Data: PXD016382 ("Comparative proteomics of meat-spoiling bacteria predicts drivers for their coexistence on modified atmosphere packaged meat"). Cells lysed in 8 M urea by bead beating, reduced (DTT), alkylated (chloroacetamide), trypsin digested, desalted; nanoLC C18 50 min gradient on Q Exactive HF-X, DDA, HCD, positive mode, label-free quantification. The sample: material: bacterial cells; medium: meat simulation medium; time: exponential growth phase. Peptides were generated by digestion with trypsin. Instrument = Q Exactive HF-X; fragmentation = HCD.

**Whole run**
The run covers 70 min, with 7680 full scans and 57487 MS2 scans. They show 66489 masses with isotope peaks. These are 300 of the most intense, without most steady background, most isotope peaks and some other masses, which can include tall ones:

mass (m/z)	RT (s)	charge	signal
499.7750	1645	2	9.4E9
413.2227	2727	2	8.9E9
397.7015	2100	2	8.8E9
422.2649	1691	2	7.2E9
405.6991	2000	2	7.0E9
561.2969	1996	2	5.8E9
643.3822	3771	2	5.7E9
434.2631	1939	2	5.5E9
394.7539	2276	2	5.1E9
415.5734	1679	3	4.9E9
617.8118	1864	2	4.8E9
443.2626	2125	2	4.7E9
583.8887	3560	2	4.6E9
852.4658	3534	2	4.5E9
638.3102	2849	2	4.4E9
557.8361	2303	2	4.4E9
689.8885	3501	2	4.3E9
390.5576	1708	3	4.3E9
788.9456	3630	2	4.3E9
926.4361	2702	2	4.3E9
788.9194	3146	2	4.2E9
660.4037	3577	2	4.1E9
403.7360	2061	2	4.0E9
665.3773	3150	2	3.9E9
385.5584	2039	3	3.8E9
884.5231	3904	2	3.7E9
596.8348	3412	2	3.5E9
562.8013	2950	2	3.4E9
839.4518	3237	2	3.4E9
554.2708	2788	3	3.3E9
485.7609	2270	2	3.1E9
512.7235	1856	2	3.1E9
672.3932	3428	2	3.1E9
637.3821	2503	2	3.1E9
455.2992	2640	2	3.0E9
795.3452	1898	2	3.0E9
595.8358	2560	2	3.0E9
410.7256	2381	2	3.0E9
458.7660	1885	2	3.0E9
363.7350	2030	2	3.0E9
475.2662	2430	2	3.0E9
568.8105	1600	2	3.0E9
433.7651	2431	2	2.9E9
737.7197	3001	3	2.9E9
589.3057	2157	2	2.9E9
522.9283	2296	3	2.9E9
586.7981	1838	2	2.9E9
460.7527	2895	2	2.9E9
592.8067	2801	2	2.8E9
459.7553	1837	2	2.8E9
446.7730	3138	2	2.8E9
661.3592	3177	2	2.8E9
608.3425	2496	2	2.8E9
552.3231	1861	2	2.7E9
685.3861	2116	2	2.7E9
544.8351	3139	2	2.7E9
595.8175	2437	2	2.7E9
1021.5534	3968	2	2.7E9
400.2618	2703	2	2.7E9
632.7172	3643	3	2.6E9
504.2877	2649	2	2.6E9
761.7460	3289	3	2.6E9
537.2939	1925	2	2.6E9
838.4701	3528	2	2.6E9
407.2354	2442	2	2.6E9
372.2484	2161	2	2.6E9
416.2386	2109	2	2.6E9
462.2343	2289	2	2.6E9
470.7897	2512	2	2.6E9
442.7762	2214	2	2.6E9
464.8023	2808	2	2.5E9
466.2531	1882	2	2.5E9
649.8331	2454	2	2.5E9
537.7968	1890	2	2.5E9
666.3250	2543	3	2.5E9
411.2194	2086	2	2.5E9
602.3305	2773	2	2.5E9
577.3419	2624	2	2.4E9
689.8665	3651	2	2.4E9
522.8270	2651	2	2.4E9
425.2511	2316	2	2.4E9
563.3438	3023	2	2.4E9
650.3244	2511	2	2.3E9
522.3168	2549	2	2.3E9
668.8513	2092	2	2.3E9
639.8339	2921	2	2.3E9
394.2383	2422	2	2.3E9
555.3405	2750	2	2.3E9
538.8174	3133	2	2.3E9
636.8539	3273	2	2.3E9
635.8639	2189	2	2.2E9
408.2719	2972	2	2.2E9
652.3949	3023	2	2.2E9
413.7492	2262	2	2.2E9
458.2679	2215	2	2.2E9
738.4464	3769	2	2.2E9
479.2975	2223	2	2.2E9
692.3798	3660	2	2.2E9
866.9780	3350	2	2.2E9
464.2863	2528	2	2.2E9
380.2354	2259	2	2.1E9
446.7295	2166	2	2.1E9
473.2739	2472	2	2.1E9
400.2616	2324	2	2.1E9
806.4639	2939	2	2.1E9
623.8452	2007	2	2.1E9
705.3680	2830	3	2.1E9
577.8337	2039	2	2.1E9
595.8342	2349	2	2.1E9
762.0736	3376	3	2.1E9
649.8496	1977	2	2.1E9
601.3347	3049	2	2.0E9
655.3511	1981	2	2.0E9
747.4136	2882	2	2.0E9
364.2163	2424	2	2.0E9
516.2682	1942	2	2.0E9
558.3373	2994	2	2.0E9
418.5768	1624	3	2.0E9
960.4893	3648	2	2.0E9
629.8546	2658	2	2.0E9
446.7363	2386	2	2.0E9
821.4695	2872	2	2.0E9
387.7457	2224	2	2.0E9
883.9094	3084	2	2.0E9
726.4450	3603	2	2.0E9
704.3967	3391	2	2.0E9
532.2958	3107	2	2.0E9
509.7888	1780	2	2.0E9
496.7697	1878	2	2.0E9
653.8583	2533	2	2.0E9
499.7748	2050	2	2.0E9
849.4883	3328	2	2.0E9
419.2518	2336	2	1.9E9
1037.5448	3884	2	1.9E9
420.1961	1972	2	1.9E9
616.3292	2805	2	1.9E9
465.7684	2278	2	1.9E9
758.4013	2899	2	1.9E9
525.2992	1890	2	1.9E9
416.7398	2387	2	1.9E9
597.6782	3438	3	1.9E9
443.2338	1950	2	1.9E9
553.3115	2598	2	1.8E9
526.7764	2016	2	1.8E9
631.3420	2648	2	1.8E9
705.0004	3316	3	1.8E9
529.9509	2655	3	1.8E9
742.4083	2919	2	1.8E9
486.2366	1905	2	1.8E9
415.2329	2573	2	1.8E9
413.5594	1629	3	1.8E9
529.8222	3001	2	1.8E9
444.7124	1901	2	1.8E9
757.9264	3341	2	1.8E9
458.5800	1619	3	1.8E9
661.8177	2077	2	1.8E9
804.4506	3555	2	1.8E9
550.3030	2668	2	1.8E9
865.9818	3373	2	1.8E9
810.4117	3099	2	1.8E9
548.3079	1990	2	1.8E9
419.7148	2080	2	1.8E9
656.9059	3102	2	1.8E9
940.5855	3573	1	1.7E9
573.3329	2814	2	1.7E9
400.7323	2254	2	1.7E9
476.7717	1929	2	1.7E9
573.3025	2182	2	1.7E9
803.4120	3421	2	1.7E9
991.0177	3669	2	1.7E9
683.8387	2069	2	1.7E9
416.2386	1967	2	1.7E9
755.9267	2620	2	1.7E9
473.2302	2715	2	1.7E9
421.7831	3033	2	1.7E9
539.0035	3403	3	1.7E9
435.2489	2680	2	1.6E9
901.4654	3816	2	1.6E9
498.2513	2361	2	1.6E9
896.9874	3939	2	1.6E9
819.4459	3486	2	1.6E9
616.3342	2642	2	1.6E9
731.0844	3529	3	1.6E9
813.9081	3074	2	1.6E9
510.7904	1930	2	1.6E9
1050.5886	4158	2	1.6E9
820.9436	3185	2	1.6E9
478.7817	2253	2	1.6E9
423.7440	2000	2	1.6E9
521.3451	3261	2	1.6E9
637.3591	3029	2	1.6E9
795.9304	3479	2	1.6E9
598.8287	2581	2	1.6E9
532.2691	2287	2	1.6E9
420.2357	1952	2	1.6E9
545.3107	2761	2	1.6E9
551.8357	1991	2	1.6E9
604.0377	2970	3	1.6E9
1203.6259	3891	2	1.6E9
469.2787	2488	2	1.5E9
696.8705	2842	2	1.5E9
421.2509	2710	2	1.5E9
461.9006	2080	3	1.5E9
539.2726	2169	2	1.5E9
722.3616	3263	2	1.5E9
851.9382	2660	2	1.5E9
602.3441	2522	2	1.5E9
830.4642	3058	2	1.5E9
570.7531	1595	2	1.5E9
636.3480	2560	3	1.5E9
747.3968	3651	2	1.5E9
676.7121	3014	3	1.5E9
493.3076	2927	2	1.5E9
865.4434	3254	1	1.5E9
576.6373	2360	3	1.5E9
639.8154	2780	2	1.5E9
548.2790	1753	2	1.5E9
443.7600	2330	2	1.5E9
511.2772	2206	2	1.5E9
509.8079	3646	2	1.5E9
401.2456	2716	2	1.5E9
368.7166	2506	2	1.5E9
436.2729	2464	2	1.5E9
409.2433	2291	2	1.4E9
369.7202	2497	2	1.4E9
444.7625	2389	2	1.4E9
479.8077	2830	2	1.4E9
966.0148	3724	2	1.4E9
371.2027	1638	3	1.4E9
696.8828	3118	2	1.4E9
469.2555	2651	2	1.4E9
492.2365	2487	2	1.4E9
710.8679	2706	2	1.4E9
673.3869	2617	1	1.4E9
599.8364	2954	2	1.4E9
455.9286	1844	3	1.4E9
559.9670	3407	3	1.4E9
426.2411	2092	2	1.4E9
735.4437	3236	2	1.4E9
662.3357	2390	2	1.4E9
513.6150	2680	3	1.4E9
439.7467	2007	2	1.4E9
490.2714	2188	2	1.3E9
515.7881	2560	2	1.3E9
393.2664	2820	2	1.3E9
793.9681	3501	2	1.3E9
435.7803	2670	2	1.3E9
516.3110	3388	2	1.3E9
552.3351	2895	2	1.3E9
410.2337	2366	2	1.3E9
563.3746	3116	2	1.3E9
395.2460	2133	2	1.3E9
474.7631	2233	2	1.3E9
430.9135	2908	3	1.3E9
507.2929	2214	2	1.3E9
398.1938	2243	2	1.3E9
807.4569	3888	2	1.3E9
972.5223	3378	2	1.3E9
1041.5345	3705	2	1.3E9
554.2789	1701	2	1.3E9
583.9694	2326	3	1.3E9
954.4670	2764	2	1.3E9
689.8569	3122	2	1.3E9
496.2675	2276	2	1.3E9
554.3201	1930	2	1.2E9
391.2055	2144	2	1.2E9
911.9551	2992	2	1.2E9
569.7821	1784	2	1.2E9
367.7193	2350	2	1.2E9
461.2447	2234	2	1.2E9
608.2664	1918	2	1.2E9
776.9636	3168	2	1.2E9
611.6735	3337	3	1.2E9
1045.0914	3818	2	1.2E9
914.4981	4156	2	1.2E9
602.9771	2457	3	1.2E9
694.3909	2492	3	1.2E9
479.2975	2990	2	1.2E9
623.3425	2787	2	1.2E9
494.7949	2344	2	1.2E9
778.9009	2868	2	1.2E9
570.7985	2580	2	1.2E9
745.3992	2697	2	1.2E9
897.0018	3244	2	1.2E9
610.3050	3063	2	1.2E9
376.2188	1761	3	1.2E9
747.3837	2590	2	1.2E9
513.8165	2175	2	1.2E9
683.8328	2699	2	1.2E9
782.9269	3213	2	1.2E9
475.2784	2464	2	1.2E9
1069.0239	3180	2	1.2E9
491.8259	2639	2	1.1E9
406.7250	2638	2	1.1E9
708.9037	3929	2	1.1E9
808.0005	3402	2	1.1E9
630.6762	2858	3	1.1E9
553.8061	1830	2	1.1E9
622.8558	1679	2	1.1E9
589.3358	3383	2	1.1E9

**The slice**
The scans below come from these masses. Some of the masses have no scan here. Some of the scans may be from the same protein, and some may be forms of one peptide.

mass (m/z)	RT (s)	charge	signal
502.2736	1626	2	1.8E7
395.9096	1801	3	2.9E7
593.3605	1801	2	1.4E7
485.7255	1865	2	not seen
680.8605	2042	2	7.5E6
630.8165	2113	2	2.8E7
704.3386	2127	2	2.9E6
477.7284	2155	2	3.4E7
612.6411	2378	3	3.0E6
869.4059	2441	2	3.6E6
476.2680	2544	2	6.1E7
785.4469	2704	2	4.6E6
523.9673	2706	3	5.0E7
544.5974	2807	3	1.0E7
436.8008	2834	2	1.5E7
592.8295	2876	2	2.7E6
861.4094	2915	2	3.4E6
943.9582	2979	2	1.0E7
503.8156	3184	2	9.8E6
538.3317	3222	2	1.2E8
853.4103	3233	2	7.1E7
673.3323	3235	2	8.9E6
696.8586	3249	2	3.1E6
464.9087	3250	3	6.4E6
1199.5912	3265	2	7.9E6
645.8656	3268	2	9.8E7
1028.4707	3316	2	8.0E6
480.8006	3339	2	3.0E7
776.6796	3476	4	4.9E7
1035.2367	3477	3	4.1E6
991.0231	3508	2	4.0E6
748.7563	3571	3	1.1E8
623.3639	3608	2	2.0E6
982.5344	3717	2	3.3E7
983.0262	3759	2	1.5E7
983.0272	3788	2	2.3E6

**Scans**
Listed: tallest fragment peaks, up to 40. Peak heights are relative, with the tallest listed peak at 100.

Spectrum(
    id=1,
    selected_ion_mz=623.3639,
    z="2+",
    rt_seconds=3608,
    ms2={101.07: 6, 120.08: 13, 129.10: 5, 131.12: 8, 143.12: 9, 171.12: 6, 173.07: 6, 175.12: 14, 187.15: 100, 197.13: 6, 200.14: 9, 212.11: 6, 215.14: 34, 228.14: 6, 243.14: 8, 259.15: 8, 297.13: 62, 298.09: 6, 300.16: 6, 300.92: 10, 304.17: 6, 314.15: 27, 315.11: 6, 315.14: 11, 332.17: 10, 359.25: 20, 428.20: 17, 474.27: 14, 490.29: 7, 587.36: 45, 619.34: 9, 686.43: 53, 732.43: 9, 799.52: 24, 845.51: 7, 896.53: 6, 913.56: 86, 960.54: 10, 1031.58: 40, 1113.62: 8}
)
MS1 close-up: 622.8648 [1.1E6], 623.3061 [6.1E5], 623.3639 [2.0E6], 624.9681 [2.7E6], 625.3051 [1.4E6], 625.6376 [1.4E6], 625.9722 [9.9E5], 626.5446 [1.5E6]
Proposed peptide: TIADLIETELK
Confidence: 0.90
Explained peaks: 490.29 is y4, 619.34 is y5, 732.43 is y6, 845.51 is y7, 960.54 is y8, 1031.58 is y9, 215.14 is b2, 129.10 is y1-H2O, 197.13 is b2-H2O, 187.15 is a2, 300.16 is int. IAD

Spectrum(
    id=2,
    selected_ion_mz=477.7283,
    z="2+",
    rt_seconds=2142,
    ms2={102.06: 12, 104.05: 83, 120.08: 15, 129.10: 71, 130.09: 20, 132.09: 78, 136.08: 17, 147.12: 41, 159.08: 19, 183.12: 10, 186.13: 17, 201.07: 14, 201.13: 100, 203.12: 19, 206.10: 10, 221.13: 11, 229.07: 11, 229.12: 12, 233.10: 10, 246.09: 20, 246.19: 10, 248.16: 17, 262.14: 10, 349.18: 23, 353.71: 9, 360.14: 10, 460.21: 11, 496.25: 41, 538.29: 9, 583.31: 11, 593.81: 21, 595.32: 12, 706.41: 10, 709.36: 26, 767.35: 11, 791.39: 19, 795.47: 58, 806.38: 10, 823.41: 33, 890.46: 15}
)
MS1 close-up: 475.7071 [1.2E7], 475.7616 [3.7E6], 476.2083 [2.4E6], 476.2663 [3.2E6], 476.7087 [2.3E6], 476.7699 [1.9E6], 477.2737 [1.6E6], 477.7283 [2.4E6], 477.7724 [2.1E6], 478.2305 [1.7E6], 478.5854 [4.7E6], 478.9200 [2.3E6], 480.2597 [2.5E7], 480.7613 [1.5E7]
Proposed peptide: MNNVFSDK
Confidence: 0.99
Explained peaks: 147.12 is y1, 262.14 is y2, 349.18 is y3, 496.25 is y4, 595.32 is y5, 709.36 is y6, 823.41 is y7, 246.09 is b2, 360.14 is b3, 129.10 is y1-H2O, 130.09 is y1-NH3, 806.38 is y7-NH3, 229.07 is b2-NH3, 104.05 is immonium M, 120.08 is immonium F

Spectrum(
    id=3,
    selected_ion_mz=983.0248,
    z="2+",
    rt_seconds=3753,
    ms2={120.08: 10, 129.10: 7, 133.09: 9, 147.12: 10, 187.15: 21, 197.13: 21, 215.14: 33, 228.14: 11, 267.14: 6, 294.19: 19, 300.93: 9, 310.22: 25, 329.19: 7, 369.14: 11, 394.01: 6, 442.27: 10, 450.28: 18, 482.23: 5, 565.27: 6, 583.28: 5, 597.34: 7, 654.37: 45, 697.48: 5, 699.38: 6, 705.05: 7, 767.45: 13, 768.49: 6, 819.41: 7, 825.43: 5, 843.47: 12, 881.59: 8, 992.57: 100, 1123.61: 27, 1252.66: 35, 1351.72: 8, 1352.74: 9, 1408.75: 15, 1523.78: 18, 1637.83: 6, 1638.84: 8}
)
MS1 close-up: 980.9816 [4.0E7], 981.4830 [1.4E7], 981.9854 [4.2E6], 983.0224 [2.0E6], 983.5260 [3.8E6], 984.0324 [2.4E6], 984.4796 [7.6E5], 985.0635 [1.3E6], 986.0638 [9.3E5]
Proposed peptide: ITLNN[Deamidated]GVEMPQIGFGVFK
Confidence: 0.99
Explained peaks: 147.12 is y1, 294.19 is y2, 450.28 is y4, 597.34 is y5, 654.37 is y6, 767.45 is y7, 992.57 is y9, 1123.61 is y10, 1252.66 is y11, 1351.72 is y12, 1408.75 is y13, 1523.78 is y14, 1637.83 is y15, 819.41 is y15²⁺, 215.14 is b2, 442.27 is b4, 129.10 is y1-H2O, 197.13 is b2-H2O, 310.22 is b3-H2O, 187.15 is a2, 228.14 is int. LN, 329.19 is int. TLN, 120.08 is immonium F, 1638.84 is y15+i

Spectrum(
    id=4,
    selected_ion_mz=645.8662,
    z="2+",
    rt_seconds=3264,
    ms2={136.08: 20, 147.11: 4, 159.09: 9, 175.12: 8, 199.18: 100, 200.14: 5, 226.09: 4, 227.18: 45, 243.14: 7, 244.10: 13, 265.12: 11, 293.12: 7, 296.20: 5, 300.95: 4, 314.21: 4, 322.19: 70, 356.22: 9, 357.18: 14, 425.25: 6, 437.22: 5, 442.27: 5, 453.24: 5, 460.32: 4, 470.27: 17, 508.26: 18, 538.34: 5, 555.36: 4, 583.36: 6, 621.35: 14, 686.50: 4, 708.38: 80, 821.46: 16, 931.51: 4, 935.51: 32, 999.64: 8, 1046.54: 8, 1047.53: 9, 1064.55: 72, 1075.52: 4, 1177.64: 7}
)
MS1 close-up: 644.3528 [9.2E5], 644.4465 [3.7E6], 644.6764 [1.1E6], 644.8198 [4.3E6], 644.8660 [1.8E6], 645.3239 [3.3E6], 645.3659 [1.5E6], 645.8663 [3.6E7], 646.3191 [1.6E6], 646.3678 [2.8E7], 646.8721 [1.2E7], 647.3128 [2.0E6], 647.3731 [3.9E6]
Proposed peptide: IIENISIADFR
Confidence: 0.99
Explained peaks: 175.12 is y1, 322.19 is y2, 437.22 is y3, 508.26 is y4, 621.35 is y5, 708.38 is y6, 821.46 is y7, 935.51 is y8, 1064.55 is y9, 1177.64 is y10, 227.18 is b2, 356.22 is b3, 470.27 is b4, 583.36 is b5, 1046.54 is y9-H2O, 1047.53 is y9-NH3, 453.24 is b4-NH3, 199.18 is a2, 442.27 is a4, 555.36 is a5, 226.09 is int. EN-H2O, 243.14 is int. IE, 244.10 is int. EN, 296.20 is int. ISI-H2O, 314.21 is int. ISI, 357.18 is int. IEN

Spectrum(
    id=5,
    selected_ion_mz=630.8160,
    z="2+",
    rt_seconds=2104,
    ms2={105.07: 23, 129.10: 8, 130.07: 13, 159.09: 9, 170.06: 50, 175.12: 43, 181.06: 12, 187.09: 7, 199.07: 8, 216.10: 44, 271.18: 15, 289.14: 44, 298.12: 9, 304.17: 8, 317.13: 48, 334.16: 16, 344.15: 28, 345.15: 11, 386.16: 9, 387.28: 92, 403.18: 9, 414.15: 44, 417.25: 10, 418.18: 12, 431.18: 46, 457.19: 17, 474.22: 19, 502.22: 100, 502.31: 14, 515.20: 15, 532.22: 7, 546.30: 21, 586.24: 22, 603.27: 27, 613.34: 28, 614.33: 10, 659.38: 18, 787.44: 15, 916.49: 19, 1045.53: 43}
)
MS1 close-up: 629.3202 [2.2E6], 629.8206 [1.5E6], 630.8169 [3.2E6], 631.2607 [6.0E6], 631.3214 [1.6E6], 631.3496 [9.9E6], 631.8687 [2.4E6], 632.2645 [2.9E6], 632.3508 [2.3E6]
Proposed peptide: SQEEQIEIER
Confidence: 0.99
Explained peaks: 175.12 is y1, 304.17 is y2, 417.25 is y3, 546.30 is y4, 659.38 is y5, 787.44 is y6, 916.49 is y7, 1045.53 is y8, 216.10 is b2, 345.15 is b3, 199.07 is b2-NH3

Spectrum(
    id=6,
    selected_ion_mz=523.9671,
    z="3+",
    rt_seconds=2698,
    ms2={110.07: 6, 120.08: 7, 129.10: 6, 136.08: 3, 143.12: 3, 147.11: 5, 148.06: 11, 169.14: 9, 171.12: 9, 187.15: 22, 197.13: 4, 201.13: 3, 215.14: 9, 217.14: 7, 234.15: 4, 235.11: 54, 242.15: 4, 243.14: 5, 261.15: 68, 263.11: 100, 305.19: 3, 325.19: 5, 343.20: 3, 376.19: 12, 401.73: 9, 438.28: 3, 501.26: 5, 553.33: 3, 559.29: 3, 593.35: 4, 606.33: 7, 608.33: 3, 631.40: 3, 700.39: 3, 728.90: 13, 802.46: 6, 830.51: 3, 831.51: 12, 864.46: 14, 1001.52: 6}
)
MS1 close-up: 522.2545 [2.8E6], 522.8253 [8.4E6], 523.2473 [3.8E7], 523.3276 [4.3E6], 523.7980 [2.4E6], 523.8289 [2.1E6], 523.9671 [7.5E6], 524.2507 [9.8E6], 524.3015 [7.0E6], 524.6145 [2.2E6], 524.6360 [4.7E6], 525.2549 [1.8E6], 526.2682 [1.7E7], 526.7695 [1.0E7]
Proposed peptide: IGALTIHPEAYVASK
Confidence: 0.99
Explained peaks: 147.11 is y1, 234.15 is y2, 305.19 is y3, 864.46 is y8, 1001.52 is y9, 501.26 is y9²⁺, 608.33 is y11²⁺, 700.39 is y13²⁺, 728.90 is y14²⁺, 171.12 is b2, 242.15 is b3, 129.10 is y1-H2O, 438.28 is b5-H2O, 143.12 is a2, 110.07 is immonium H, 136.08 is immonium Y

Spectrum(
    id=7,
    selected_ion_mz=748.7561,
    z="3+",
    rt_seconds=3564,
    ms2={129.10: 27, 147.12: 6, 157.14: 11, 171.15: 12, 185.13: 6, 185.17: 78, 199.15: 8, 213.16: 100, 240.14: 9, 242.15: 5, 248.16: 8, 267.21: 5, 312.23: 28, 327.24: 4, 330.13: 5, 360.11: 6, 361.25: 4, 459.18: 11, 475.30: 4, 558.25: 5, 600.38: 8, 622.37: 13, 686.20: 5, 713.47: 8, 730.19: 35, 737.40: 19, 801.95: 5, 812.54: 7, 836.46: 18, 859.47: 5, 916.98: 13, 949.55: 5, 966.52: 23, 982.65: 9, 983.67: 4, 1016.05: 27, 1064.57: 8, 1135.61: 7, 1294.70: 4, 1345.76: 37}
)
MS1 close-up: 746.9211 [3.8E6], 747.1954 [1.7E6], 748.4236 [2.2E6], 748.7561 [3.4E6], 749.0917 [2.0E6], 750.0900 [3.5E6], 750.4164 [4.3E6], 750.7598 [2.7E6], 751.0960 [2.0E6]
Proposed peptide: VLVVDDEKPIADIVDFNLTK selected as M+1
Confidence: 0.99
Explained peaks: 147.12 is y1, 248.16 is y2, 361.25 is y3, 475.30 is y4, 622.37 is y5, 737.40 is y6, 836.46 is y7, 949.55 is y8, 1064.57 is y9, 1135.61 is y10, 1345.76 is y12, 801.95 is y14²⁺, 859.47 is y15²⁺, 916.98 is y16²⁺, 966.52 is y17²⁺, 1016.05 is y18²⁺, 213.16 is b2, 312.23 is b3, 1294.70 is b12, 129.10 is y1-H2O, 185.17 is a2, 157.14 is int. IA-CO, 171.15 is int. VV-CO, 185.13 is int. IA, 199.15 is int. VV, 330.13 is int. VDD, 360.11 is int. DDE, 459.18 is int. VDDE

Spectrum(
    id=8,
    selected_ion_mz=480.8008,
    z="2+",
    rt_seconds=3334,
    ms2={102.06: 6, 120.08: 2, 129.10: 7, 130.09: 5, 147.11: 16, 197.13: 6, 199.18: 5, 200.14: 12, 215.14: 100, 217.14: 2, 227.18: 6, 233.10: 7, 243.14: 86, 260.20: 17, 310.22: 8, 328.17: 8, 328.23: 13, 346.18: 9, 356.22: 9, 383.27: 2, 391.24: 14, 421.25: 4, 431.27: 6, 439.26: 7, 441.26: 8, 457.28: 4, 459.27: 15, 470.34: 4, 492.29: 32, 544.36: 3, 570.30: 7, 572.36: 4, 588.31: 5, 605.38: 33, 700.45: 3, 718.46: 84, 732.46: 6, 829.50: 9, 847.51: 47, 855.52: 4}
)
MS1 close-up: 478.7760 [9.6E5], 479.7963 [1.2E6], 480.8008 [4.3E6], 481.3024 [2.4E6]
Proposed peptide: IEILTMIK
Confidence: 0.99
Explained peaks: 147.11 is y1, 260.20 is y2, 391.24 is y3, 492.29 is y4, 605.38 is y5, 718.46 is y6, 847.51 is y7, 243.14 is b2, 356.22 is b3, 129.10 is y1-H2O, 130.09 is y1-NH3, 700.45 is y6-H2O, 829.50 is y7-H2O, 215.14 is a2, 328.23 is a3, 199.18 is int. IL-CO, 227.18 is int. IL, 233.10 is int. TM, 328.17 is int. LTM-H2O, 346.18 is int. LTM, 457.28 is int. EILT, 459.27 is int. ILTM, 102.06 is immonium E

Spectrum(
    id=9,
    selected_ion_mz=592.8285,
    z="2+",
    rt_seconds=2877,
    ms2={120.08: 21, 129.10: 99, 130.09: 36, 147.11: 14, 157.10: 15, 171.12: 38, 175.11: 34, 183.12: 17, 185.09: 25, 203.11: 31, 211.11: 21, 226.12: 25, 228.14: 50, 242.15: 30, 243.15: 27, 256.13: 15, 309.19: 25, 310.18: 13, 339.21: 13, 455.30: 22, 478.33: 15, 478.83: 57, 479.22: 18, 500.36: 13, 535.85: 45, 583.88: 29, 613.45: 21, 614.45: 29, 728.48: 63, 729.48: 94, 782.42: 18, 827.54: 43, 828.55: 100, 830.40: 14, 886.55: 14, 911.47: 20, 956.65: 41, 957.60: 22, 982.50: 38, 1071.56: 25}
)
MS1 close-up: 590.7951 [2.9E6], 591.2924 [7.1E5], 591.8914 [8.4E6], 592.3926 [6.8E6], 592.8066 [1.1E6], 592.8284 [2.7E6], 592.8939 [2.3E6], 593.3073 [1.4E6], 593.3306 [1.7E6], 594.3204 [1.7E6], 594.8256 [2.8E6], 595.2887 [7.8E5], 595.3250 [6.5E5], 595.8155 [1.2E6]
Against scan 6, the neutral mass is about 385.24 Da lighter. Shared peaks include that scan's b2 and b3. Moved by the same mass: scan 6's y8 to 479.22 (y4 here).
Proposed peptide: IGALTIHPEAY
Confidence: 0.75
Other contenders: other, probability 0.25
Explained peaks: 479.22 is y4, 830.40 is y7, 1071.56 is y10, 171.12 is b2, 242.15 is b3

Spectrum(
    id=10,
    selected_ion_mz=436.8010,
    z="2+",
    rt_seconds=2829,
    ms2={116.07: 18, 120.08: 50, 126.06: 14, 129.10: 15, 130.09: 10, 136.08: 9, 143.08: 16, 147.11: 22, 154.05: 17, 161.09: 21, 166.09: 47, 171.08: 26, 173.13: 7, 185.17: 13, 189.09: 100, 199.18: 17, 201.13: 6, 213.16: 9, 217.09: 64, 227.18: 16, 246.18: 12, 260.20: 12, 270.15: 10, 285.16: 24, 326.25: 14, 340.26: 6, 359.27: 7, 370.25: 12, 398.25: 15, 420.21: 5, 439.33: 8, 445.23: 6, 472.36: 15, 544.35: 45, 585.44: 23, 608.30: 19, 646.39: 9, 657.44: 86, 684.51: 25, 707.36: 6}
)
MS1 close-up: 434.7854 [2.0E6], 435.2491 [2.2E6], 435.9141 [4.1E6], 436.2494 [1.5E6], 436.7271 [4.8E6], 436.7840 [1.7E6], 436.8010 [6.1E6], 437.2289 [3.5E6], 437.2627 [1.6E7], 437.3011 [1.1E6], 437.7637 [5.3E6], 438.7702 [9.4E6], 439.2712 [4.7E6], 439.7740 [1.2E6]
Proposed peptide: STVILIVK
Confidence: 0.99
Explained peaks: 147.11 is y1, 246.18 is y2, 359.27 is y3, 472.36 is y4, 585.44 is y5, 684.51 is y6, 189.09 is b2, 129.10 is y1-H2O, 130.09 is y1-NH3, 171.08 is b2-H2O, 270.15 is b3-H2O, 161.09 is a2, 326.25 is int. VIL, 340.26 is int. ILI, 439.33 is int. VILI

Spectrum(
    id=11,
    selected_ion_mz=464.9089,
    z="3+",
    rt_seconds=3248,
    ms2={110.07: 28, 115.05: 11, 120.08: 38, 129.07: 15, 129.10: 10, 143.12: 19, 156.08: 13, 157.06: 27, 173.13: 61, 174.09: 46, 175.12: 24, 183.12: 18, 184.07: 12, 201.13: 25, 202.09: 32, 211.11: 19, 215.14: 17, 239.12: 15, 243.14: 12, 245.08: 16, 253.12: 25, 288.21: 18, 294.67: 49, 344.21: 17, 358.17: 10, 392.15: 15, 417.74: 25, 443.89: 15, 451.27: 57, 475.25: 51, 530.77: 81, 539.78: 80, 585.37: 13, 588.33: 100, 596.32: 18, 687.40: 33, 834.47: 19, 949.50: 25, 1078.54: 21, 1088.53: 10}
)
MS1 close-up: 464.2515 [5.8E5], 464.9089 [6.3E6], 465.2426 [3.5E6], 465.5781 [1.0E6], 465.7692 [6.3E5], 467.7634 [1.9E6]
Proposed peptide: NSIEDFVHYIR
Confidence: 0.99
Explained peaks: 175.12 is y1, 288.21 is y2, 451.27 is y3, 588.33 is y4, 294.67 is y4²⁺, 687.40 is y5, 344.21 is y5²⁺, 834.47 is y6, 417.74 is y6²⁺, 949.50 is y7, 475.25 is y7²⁺, 1078.54 is y8, 539.78 is y8²⁺, 596.32 is y9²⁺, 202.09 is b2, 530.77 is y8-H2O²⁺, 184.07 is b2-H2O, 174.09 is a2, 173.13 is int. SI-CO, 183.12 is int. SI-H2O, 201.13 is int. SI, 215.14 is int. IE-CO, 243.14 is int. IE, 245.08 is int. ED, 358.17 is int. IED, 392.15 is int. EDF, 110.07 is immonium H, 120.08 is immonium F

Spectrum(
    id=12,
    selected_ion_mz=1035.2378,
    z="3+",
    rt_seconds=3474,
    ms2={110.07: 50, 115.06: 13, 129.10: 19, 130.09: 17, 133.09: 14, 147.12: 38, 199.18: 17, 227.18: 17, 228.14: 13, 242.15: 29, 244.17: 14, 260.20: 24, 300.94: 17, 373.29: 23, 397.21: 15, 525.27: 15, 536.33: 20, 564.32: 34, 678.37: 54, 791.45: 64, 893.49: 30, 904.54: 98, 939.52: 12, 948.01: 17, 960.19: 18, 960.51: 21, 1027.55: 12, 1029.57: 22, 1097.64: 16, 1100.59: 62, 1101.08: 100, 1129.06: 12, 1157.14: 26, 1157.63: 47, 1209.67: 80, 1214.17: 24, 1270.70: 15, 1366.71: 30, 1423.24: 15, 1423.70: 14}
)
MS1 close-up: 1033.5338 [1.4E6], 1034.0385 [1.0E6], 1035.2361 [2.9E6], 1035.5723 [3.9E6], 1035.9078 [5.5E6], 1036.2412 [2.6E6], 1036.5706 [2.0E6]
Proposed peptide: LLAEHNIIPAIDQVETHPYFSQVDLIK
Confidence: 0.90
Explained peaks: 147.12 is y1, 260.20 is y2, 373.29 is y3, 1209.67 is y10, 1100.59 is y19²⁺, 1270.70 is y22²⁺, 227.18 is b2, 564.32 is b5, 678.37 is b6, 791.45 is b7, 904.54 is b8, 948.01 is b17²⁺, 129.10 is y1-H2O, 130.09 is y1-NH3, 199.18 is a2, 536.33 is a5, 1029.57 is precursor-NH3³⁺, 228.14 is int. NI, 397.21 is int. PAID, 525.27 is int. PAIDQ, 110.07 is immonium H, 1101.08 is y19²⁺+i

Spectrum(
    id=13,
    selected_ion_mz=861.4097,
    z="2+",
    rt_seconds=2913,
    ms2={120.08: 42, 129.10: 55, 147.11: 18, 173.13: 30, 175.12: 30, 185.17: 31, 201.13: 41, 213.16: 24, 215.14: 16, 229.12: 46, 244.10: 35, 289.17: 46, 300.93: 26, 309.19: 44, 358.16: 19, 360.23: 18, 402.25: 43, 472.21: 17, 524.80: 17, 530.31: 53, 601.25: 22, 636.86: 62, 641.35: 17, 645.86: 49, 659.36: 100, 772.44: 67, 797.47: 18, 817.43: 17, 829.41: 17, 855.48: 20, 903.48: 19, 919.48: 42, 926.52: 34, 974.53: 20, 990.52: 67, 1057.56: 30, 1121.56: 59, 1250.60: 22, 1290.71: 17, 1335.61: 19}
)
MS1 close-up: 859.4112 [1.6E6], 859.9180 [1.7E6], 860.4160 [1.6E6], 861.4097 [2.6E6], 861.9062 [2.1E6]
Proposed peptide: LDENEMAM[Oxidation]IEQLNR
Confidence: 0.95
Other contenders: LDENEM[Oxidation]AMIEQLNR, probability 0.05
Explained peaks for the first candidate: 175.12 is y1, 289.17 is y2, 402.25 is y3, 530.31 is y4, 659.36 is y5, 772.44 is y6, 919.48 is y7, 990.52 is y8, 1121.56 is y9, 1250.60 is y10, 229.12 is b2, 358.16 is b3, 472.21 is b4, 601.25 is b5, 641.35 is y5-H2O, 855.48 is y7-CH4SO, 926.52 is y8-CH4SO, 1057.56 is y9-CH4SO, 201.13 is a2, 829.41 is precursor-CH4SO²⁺, 244.10 is int. EN

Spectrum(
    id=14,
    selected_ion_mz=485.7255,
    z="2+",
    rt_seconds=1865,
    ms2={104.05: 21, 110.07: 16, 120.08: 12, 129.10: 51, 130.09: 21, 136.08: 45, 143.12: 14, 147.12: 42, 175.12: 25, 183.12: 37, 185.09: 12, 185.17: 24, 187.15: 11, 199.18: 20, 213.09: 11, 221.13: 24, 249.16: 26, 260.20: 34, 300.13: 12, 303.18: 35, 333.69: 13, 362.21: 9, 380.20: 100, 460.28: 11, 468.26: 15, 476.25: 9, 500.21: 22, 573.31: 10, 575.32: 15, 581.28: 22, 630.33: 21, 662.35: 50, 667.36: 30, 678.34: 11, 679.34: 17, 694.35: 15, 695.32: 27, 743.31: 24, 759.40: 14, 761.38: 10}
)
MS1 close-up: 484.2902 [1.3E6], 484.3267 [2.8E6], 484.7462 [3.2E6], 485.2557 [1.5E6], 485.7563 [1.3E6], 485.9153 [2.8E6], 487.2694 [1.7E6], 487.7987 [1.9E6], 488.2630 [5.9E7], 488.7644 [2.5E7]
Proposed peptide: M[Oxidation]NNVFSDK
Confidence: 0.60
Other contenders: other, probability 0.40
Explained peaks: 147.12 is y1, 130.09 is y1-NH3, 104.05 is immonium M, 120.08 is immonium F

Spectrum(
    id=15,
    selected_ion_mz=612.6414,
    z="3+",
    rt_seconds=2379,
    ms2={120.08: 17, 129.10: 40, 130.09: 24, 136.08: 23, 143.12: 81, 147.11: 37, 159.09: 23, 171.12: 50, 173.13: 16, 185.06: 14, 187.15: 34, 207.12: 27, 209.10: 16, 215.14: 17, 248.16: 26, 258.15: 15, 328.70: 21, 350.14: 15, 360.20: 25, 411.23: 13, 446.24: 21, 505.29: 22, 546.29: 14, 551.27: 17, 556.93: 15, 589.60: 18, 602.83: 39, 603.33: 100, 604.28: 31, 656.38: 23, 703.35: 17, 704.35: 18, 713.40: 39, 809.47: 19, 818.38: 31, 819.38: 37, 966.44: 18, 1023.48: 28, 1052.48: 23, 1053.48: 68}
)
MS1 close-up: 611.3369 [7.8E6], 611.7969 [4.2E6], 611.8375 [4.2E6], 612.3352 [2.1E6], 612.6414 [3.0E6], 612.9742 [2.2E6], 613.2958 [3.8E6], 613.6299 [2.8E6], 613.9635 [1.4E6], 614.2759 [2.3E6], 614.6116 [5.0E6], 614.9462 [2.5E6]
Proposed peptide: NN[Deamidated]NIQHQSWGPLGQNK
Confidence: 0.35
Other contenders: N[Deamidated]NNIQHQSWGPLGQNK, probability 0.30; NNN[Deamidated]IQHQSWGPLGQNK, probability 0.10; other, probability 0.25
Explained peaks for the first candidate: 147.11 is y1, 446.24 is y4, 656.38 is y6, 328.70 is y6²⁺, 713.40 is y7, 129.10 is y1-H2O, 130.09 is y1-NH3, 159.09 is immonium W

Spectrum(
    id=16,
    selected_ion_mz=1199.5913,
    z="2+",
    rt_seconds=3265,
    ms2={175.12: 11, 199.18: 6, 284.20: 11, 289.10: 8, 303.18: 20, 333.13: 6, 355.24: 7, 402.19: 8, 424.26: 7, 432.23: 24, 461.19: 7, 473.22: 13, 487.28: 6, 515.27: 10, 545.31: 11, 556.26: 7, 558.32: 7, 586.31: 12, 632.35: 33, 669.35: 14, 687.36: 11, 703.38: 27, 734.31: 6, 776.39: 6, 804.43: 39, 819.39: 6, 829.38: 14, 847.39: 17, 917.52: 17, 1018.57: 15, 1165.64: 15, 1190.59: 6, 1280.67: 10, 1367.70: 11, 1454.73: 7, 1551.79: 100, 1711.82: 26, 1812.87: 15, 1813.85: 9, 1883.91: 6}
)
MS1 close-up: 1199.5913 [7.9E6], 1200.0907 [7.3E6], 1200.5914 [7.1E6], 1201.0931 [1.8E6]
Proposed peptide: LLGAC[Carbamidomethyl]ATC[Carbamidomethyl]PSSDFTLTASIEQR
Confidence: 0.99
Explained peaks: 175.12 is y1, 303.18 is y2, 432.23 is y3, 545.31 is y4, 632.35 is y5, 703.38 is y6, 804.43 is y7, 917.52 is y8, 1018.57 is y9, 1165.64 is y10, 1280.67 is y11, 1367.70 is y12, 1454.73 is y13, 1551.79 is y14, 1711.82 is y15, 1812.87 is y16, 1883.91 is y17, 284.20 is b3, 355.24 is b4, 515.27 is b5, 586.31 is b6, 687.36 is b7, 847.39 is b8, 669.35 is b7-H2O, 829.38 is b8-H2O, 199.18 is a2, 487.28 is a5, 558.32 is a6, 819.39 is a8, 1190.59 is precursor-H2O²⁺, 289.10 is int. GAC[Carbamidomethyl], 333.13 is int. C[Carbamidomethyl]AT, 402.19 is int. LGAC[Carbamidomethyl]

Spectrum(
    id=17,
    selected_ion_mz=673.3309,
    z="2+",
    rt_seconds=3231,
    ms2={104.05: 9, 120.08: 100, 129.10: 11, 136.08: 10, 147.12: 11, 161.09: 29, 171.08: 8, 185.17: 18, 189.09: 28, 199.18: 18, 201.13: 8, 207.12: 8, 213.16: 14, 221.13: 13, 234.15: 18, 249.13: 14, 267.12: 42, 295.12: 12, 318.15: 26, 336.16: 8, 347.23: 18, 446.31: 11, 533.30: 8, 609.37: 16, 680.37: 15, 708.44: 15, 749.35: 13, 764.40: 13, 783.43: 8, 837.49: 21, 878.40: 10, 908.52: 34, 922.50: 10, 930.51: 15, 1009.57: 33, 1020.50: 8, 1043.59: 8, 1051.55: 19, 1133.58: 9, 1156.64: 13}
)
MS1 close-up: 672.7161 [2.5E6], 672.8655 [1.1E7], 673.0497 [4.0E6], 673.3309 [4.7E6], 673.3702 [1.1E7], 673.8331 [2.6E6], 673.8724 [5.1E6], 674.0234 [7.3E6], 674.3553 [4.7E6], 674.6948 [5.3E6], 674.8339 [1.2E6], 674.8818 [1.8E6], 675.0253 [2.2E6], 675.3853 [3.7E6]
Proposed peptide: MYEEIFSGLEK
Confidence: 0.99
Explained peaks: 147.12 is y1, 533.30 is y5, 680.37 is y6, 922.50 is y8, 1051.55 is y9, 295.12 is b2, 129.10 is y1-H2O, 267.12 is a2, 104.05 is immonium M, 120.08 is immonium F, 136.08 is immonium Y

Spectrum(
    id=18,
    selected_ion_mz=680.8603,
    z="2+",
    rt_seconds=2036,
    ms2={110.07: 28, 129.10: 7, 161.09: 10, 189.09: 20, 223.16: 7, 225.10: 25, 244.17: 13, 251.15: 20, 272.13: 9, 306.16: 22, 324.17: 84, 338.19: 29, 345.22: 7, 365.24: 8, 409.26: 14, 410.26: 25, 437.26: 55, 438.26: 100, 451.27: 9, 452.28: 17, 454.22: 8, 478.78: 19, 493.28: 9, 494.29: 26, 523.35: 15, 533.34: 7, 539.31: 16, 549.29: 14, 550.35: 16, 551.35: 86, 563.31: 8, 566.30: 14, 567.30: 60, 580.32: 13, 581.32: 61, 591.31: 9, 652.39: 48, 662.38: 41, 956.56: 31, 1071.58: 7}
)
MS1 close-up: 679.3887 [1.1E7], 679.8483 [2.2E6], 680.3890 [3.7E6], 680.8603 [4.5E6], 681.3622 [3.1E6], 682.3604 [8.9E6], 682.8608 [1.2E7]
Proposed peptide: STTDPTTQIATPK
Confidence: 0.90
Explained peaks: 244.17 is y2, 345.22 is y3, 956.56 is y9, 478.78 is y9²⁺, 1071.58 is y10, 189.09 is b2, 129.10 is y1-H2O, 272.13 is b3-H2O, 161.09 is a2

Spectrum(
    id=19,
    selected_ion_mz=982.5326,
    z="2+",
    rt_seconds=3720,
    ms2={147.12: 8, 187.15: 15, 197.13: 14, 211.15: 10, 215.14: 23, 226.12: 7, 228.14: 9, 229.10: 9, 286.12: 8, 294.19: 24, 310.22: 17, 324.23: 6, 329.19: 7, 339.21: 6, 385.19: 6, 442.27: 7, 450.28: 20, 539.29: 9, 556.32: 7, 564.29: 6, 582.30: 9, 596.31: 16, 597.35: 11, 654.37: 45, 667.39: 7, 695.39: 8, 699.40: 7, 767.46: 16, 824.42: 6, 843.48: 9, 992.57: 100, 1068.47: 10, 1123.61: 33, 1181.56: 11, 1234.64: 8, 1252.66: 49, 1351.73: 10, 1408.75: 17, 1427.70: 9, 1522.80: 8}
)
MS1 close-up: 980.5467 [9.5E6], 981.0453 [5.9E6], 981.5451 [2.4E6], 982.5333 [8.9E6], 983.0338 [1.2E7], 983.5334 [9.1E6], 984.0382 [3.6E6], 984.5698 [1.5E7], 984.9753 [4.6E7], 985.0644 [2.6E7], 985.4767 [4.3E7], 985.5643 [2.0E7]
Compared with scan 3, this peptide measures about 0.98 Da lighter. Shared peaks include that scan's y5, y6, y7, y9, y10, y11, y12 and y13. Shifted by that mass: scan 3's y14 to 1522.80.
Proposed peptide: ITLNNGVEMPQIGFGVFK
Confidence: 0.99
Explained peaks: 147.12 is y1, 294.19 is y2, 450.28 is y4, 597.35 is y5, 654.37 is y6, 767.46 is y7, 992.57 is y9, 1123.61 is y10, 1252.66 is y11, 1351.73 is y12, 1408.75 is y13, 1522.80 is y14, 215.14 is b2, 442.27 is b4, 556.32 is b5, 1234.64 is y11-H2O, 197.13 is b2-H2O, 310.22 is b3-H2O, 539.29 is b5-NH3, 596.31 is b6-NH3, 695.39 is b7-NH3, 824.42 is b8-NH3, 187.15 is a2, 226.12 is int. PQ, 228.14 is int. LN, 229.10 is int. NN, 286.12 is int. NNG, 329.19 is int. TLN, 339.21 is int. PQI, 385.19 is int. NNGV

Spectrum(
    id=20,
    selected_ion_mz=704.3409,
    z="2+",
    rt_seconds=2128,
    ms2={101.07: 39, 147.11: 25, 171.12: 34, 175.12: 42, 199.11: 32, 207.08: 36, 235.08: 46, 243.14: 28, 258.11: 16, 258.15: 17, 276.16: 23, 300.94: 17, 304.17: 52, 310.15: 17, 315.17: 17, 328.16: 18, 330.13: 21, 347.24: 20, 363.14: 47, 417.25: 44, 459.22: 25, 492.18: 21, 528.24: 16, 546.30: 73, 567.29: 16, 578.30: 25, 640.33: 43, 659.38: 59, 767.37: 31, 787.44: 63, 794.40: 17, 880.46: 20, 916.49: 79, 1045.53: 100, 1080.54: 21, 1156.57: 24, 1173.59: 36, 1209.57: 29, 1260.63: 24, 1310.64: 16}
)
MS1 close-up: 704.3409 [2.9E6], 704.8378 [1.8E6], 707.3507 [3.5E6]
Relative to scan 5, the neutral mass is about 147.05 Da heavier. Shared peaks include scan 5's y1, y2, y3, y4, y5, y6, y7 and y8.
Proposed peptide: M[Oxidation]SQEEQIEIER
Confidence: 0.90
Explained peaks: 175.12 is y1, 304.17 is y2, 417.25 is y3, 546.30 is y4, 659.38 is y5, 787.44 is y6, 916.49 is y7, 1045.53 is y8, 1173.59 is y9, 1260.63 is y10, 235.08 is b2, 363.14 is b3, 492.18 is b4, 1156.57 is y9-NH3, 578.30 is y9-H2O²⁺, 207.08 is a2, 243.14 is int. IE, 258.11 is int. QE, 101.07 is immonium Q

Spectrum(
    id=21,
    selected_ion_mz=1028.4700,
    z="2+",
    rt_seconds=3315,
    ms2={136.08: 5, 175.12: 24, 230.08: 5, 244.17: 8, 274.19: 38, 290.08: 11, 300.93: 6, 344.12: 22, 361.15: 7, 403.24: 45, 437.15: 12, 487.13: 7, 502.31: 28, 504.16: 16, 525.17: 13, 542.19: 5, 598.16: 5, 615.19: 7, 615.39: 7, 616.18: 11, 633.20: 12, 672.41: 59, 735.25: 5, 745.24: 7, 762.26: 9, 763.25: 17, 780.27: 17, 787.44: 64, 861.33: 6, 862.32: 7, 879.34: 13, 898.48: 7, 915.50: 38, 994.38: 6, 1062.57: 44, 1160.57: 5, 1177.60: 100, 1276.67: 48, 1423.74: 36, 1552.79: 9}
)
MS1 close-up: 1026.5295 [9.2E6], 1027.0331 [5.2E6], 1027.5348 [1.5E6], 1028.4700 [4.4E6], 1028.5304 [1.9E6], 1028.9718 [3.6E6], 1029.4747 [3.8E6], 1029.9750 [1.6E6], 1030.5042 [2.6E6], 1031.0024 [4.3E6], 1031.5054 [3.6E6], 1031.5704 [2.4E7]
Proposed peptide: DGGNC[Carbamidomethyl]EFVDFQN[Deamidated]GIVEVR
Confidence: 0.99
Explained peaks: 175.12 is y1, 274.19 is y2, 403.24 is y3, 502.31 is y4, 615.39 is y5, 672.41 is y6, 787.44 is y7, 915.50 is y8, 1062.57 is y9, 1177.60 is y10, 1276.67 is y11, 1423.74 is y12, 1552.79 is y13, 230.08 is b3, 344.12 is b4, 504.16 is b5, 633.20 is b6, 780.27 is b7, 879.34 is b8, 994.38 is b9, 898.48 is y8-NH3, 1160.57 is y10-NH3, 487.13 is b5-NH3, 615.19 is b6-H2O, 616.18 is b6-NH3, 762.26 is b7-H2O, 763.25 is b7-NH3, 861.33 is b8-H2O, 862.32 is b8-NH3, 290.08 is int. C[Carbamidomethyl]E, 437.15 is int. C[Carbamidomethyl]EF

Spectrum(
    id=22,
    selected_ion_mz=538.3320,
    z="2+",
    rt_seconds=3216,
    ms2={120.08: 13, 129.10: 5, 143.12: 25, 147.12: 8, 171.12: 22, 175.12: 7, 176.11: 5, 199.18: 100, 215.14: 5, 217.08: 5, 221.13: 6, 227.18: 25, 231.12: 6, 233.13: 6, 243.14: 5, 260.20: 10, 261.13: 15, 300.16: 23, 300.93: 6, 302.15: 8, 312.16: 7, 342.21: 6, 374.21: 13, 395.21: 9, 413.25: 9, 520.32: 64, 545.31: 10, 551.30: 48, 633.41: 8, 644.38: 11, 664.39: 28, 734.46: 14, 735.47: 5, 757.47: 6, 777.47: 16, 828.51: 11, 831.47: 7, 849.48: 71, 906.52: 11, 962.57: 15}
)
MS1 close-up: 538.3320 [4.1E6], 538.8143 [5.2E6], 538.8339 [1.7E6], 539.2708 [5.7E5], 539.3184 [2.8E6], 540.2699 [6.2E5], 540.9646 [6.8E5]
Proposed peptide: LLDTLPYIK
Confidence: 0.99
Explained peaks: 147.12 is y1, 260.20 is y2, 520.32 is y4, 633.41 is y5, 734.46 is y6, 849.48 is y7, 962.57 is y8, 227.18 is b2, 342.21 is b3, 129.10 is y1-H2O, 831.47 is y7-H2O, 199.18 is a2, 215.14 is int. TL, 217.08 is int. DT, 233.13 is int. PY-CO, 261.13 is int. PY, 374.21 is int. LPY
Likely interfering peptide: FTALVVVGDR/2 at m/z 538.82, with 175.12 is y1, 545.31 is y5, 644.38 is y6, 757.47 is y7, 828.51 is y8

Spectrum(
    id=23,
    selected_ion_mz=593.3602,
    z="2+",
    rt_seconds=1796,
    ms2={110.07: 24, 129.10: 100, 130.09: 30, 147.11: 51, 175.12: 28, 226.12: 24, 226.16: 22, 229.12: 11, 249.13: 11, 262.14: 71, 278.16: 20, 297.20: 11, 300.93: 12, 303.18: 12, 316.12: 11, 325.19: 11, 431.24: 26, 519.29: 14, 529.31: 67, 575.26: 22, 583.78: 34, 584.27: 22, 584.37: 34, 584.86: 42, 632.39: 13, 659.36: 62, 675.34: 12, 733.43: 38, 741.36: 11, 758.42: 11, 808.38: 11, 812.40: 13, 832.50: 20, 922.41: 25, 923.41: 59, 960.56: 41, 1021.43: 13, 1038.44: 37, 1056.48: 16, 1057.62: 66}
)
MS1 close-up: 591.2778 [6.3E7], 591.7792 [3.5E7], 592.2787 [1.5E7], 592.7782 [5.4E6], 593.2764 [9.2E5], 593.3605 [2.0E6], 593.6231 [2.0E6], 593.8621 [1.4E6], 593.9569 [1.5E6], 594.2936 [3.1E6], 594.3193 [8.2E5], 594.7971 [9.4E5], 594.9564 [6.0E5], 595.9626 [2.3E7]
Proposed peptide: KPGAVTITTAAR
Confidence: 0.99
Explained peaks: 175.12 is y1, 519.29 is y5, 632.39 is y6, 733.43 is y7, 832.50 is y8, 960.56 is y10, 1057.62 is y11, 529.31 is y11²⁺, 226.16 is b2

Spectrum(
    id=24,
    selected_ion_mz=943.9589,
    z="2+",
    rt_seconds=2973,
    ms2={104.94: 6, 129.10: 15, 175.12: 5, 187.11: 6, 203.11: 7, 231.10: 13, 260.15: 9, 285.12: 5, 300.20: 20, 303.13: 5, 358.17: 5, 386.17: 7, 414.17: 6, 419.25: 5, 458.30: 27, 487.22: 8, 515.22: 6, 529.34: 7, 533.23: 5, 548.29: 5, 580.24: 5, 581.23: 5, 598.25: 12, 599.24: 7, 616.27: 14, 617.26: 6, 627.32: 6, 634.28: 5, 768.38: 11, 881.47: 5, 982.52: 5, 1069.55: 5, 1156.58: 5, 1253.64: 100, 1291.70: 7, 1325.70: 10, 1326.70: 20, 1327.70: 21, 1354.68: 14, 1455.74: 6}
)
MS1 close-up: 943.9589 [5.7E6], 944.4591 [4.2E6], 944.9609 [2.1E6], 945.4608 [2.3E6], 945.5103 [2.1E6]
Proposed peptide: TESNTTPSSTLGYELMR
Confidence: 0.99
Explained peaks: 175.12 is y1, 419.25 is y3, 548.29 is y4, 768.38 is y6, 881.47 is y7, 982.52 is y8, 1069.55 is y9, 1156.58 is y10, 1253.64 is y11, 627.32 is y11²⁺, 1354.68 is y12, 1455.74 is y13, 231.10 is b2, 533.23 is b5, 634.28 is b6, 414.17 is b4-H2O, 515.22 is b5-H2O, 616.27 is b6-H2O, 617.26 is b6-NH3, 203.11 is a2, 285.12 is int. SNT-H2O, 303.13 is int. SNT

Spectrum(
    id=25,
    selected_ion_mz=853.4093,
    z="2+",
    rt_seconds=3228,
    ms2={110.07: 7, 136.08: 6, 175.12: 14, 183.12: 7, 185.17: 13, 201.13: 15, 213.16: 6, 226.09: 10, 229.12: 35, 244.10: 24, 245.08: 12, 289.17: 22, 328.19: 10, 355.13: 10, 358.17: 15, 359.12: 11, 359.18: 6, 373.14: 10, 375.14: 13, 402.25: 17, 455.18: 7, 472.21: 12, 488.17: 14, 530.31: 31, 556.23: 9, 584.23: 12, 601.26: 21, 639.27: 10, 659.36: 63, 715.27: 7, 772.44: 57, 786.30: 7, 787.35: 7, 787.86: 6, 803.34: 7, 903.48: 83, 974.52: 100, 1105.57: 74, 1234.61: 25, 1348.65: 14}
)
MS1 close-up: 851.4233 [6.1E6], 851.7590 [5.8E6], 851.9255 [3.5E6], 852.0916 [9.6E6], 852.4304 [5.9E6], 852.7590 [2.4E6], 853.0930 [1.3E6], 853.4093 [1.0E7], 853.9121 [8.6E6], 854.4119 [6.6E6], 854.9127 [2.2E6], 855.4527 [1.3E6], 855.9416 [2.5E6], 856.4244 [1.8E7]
Against scan 13, this peptide measures about 16.00 Da lighter. Recurring here: scan 13's b4, b5, y1, y2, y3, y4, y5 and y6. Moved by the same mass: scan 13's y7 to 903.48, y8 to 974.52, y9 to 1105.57, y10 to 1234.61.
Proposed peptide: LDENEMAMIEQLNR
Confidence: 0.99
Explained peaks: 175.12 is y1, 289.17 is y2, 402.25 is y3, 530.31 is y4, 659.36 is y5, 772.44 is y6, 903.48 is y7, 974.52 is y8, 1105.57 is y9, 1234.61 is y10, 1348.65 is y11, 229.12 is b2, 358.17 is b3, 472.21 is b4, 601.26 is b5, 803.34 is b7, 787.86 is y13-H2O²⁺, 455.18 is b4-NH3, 584.23 is b5-NH3, 715.27 is b6-NH3, 786.30 is b7-NH3, 201.13 is a2, 226.09 is int. EN-H2O, 244.10 is int. EN, 245.08 is int. DE, 355.13 is int. ENE-H2O, 359.12 is int. DEN, 373.14 is int. ENE, 375.14 is int. NEM, 488.17 is int. DENE

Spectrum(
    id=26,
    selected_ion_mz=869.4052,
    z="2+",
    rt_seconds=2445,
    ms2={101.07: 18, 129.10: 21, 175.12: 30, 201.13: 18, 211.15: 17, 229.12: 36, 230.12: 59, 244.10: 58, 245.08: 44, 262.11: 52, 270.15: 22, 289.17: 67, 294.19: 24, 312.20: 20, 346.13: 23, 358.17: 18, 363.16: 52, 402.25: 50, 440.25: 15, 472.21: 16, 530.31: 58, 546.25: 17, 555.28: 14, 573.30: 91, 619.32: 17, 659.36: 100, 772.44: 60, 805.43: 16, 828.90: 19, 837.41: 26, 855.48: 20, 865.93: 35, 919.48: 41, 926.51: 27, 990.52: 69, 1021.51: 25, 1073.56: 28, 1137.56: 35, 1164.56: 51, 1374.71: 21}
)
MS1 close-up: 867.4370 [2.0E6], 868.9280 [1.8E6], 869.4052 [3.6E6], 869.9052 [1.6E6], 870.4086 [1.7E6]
Against scan 13, the neutral mass is about 15.99 Da heavier. Recurring here: scan 13's y1, y2, y3, y4, y5, y6, y7 and y8. Moved by the same mass: scan 13's y9 to 1137.56.
Proposed peptide: LDENEM[Oxidation]AM[Oxidation]IEQLNR
Confidence: 0.99
Explained peaks: 175.12 is y1, 289.17 is y2, 402.25 is y3, 530.31 is y4, 659.36 is y5, 772.44 is y6, 919.48 is y7, 990.52 is y8, 1137.56 is y9, 229.12 is b2, 358.17 is b3, 472.21 is b4, 855.48 is y7-CH4SO, 926.51 is y8-CH4SO, 1073.56 is y9-CH4SO, 201.13 is a2, 837.41 is precursor-CH4SO²⁺, 244.10 is int. EN, 245.08 is int. DE, 101.07 is immonium Q

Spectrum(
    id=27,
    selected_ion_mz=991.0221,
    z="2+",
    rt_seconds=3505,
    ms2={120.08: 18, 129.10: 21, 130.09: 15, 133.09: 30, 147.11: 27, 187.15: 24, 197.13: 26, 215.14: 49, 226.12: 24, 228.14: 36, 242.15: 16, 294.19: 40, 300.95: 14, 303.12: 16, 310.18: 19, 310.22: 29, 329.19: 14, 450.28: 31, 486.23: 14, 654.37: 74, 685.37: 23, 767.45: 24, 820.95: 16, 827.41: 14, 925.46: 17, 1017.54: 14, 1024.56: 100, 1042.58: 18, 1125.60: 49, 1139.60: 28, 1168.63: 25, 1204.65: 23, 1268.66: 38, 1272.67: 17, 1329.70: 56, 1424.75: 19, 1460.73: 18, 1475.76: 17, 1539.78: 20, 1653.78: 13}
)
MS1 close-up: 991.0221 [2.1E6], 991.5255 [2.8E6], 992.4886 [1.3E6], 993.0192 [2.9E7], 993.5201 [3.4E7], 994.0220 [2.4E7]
Against scan 3, the neutral mass is about 15.99 Da heavier. Shared peaks include that scan's b2, y1, y2, y4, y6 and y7. Moved by the same mass, divided by the ion's charge: scan 3's y10 to 1139.60, y11 to 1268.66, y13 to 1424.75, y14 to 1539.78, y15²⁺ to 827.41.
Proposed peptide: ITLNN[Deamidated]GVEM[Oxidation]PQIGFGVFK
Confidence: 0.95
Explained peaks: 147.11 is y1, 294.19 is y2, 450.28 is y4, 654.37 is y6, 767.45 is y7, 1139.60 is y10, 1268.66 is y11, 1424.75 is y13, 1539.78 is y14, 827.41 is y15²⁺, 215.14 is b2, 129.10 is y1-H2O, 130.09 is y1-NH3, 1204.65 is y11-CH4SO, 197.13 is b2-H2O, 310.22 is b3-H2O, 187.15 is a2, 226.12 is int. PQ, 228.14 is int. LN, 242.15 is int. QI, 329.19 is int. TLN, 120.08 is immonium F

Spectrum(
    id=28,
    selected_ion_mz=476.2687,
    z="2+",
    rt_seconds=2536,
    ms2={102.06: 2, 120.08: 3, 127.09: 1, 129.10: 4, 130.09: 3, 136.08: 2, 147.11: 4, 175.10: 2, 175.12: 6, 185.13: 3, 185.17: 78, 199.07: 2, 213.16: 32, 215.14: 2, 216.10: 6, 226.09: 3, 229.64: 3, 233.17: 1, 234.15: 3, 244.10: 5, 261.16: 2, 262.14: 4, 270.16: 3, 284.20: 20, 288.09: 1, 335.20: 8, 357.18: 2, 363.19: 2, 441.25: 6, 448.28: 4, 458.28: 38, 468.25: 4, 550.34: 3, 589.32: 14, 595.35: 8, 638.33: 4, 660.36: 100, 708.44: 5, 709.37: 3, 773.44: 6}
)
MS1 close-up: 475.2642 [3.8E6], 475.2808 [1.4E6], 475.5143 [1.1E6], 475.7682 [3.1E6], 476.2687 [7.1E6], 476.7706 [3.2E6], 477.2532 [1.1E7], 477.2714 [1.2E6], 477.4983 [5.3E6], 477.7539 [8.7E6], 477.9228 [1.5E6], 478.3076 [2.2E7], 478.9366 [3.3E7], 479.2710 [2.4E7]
Proposed peptide: NELFITSK
Confidence: 0.90
Explained peaks: 147.11 is y1, 234.15 is y2, 335.20 is y3, 448.28 is y4, 595.35 is y5, 708.44 is y6, 244.10 is b2, 357.18 is b3, 129.10 is y1-H2O, 130.09 is y1-NH3, 226.09 is b2-H2O, 216.10 is a2, 102.06 is immonium E, 120.08 is immonium F

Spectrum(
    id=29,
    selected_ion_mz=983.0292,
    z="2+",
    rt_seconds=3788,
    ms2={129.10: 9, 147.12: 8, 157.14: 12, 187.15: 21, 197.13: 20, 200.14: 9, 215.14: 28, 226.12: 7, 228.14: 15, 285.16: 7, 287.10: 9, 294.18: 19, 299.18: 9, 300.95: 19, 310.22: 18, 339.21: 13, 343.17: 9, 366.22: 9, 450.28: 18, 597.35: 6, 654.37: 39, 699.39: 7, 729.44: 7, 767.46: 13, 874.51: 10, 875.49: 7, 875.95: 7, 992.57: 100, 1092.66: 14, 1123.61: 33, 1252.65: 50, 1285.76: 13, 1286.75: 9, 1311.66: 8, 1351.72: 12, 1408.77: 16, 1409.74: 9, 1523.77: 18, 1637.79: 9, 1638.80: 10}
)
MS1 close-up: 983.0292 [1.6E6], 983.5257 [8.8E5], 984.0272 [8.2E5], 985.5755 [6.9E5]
Same precursor as scan 3. Recurring here: that scan's y6, y7, y9, y10, y11, y12, y13 and y14.
Proposed peptide: ITLNN[Deamidated]GVEMPQIGFGVFK
Confidence: 0.95
Explained peaks: 147.12 is y1, 294.18 is y2, 450.28 is y4, 597.35 is y5, 654.37 is y6, 767.46 is y7, 992.57 is y9, 1123.61 is y10, 1252.65 is y11, 1351.72 is y12, 1408.77 is y13, 1523.77 is y14, 875.95 is y16²⁺, 215.14 is b2, 1311.66 is b12, 129.10 is y1-H2O, 197.13 is b2-H2O, 310.22 is b3-H2O, 187.15 is a2, 200.14 is int. LN-CO, 226.12 is int. PQ, 228.14 is int. LN, 287.10 is int. NN[Deamidated]G, 299.18 is int. QIG, 339.21 is int. PQI, 343.17 is int. LNN[Deamidated]

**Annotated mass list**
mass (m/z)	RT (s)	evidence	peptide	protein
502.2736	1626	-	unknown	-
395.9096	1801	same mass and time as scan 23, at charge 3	KPGAVTITTAAR	folE
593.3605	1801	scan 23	KPGAVTITTAAR	folE
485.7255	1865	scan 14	M[Oxidation]NNVFSDK (uncertain)	ytbE, if the peptide is right
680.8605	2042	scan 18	STTDPTTQIATPK	ripX
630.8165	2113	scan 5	SQEEQIEIER	Putative iron-sulfur scaffold protein (A0A2X0QWM5)
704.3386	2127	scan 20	M[Oxidation]SQEEQIEIER	Putative iron-sulfur scaffold protein (A0A2X0QWM5)
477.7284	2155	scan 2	MNNVFSDK	ytbE
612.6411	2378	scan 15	NN[Deamidated]NIQHQSWGPLGQNK (only a guess)	ytbE, if the peptide is right
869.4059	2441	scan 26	LDENEM[Oxidation]AM[Oxidation]IEQLNR	ytbE
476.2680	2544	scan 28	NELFITSK	ytbE
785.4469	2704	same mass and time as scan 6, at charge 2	IGALTIHPEAYVASK	walR
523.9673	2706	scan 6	IGALTIHPEAYVASK	walR
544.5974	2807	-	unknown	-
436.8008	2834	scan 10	STVILIVK	DUF2507 domain-containing protein (A0A1D2LT86)
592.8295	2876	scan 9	IGALTIHPEAY (uncertain)	walR, if the peptide is right
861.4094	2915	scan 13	LDENEMAM[Oxidation]IEQLNR (site uncertain)	ytbE
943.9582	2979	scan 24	TESNTTPSSTLGYELMR	DUF2507 domain-containing protein (A0A1D2LT86)
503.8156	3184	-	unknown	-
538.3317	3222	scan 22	LLDTLPYIK	Putative iron-sulfur scaffold protein (A0A2X0QWM5)
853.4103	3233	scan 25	LDENEMAMIEQLNR	ytbE
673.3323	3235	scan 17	MYEEIFSGLEK	folE
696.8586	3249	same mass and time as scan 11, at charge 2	NSIEDFVHYIR	ripX
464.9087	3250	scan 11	NSIEDFVHYIR	ripX
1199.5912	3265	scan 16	LLGAC[Carbamidomethyl]ATC[Carbamidomethyl]PSSDFTLTASIEQR	Putative iron-sulfur scaffold protein (A0A2X0QWM5)
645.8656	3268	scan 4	IIENISIADFR	ytbE
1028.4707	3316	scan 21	DGGNC[Carbamidomethyl]EFVDFQN[Deamidated]GIVEVR	Putative iron-sulfur scaffold protein (A0A2X0QWM5)
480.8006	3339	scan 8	IEILTMIK	folE
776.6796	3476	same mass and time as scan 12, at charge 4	LLAEHNIIPAIDQVETHPYFSQVDLIK	ytbE
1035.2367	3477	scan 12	LLAEHNIIPAIDQVETHPYFSQVDLIK	ytbE
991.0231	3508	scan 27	ITLNN[Deamidated]GVEM[Oxidation]PQIGFGVFK	ytbE
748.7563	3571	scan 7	VLVVDDEKPIADIVDFNLTK selected as M+1	walR
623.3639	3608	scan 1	TIADLIETELK	folE
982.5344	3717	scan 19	ITLNNGVEMPQIGFGVFK	ytbE
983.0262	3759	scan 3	ITLNN[Deamidated]GVEMPQIGFGVFK	ytbE
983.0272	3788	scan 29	ITLNN[Deamidated]GVEMPQIGFGVFK	ytbE

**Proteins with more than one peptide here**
- Scans 1, 8, 17 and 23: 4 peptides of GTP cyclohydrolase 1 (folE, A0A1D2KB87). These scans cover residues 38-48, 125-135, 157-168 and 179-186 of its 186 residues.
- Scans 2, 3, 4, 12, 13, 19, 25, 26, 27, 28 and 29: 6 peptides of Aldo/keto reductase (ytbE, A0A1D2LK16). These scans cover residues 1-26, 68-75, 147-173 and 237-261 of its 275 residues. Scans 14 and 15 may belong here too.
- Scans 5, 16, 20, 21 and 22: 5 peptides of Putative iron-sulfur scaffold protein (BTBSAS_220035, A0A2X0QWM5). These scans cover residues 1-11 and 23-71 of its 77 residues.
- Scans 6 and 7: 2 peptides of Transcriptional regulatory protein WalR (walR, A0A1D2KJT5). These scans cover residues 6-25 and 138-152 of its 236 residues. Scan 9 may belong here too.
- Scans 10 and 24: 2 peptides of DUF2507 domain-containing protein (BTBSAS_100017, A0A1D2LT86). These scans cover residues 2-18 and 126-133 of its 155 residues.
- Scans 11 and 18: 2 peptides of Tyrosine recombinase XerD (ripX, A0A2X0PWZ1). These scans cover residues 5-15 and 93-105 of its 299 residues.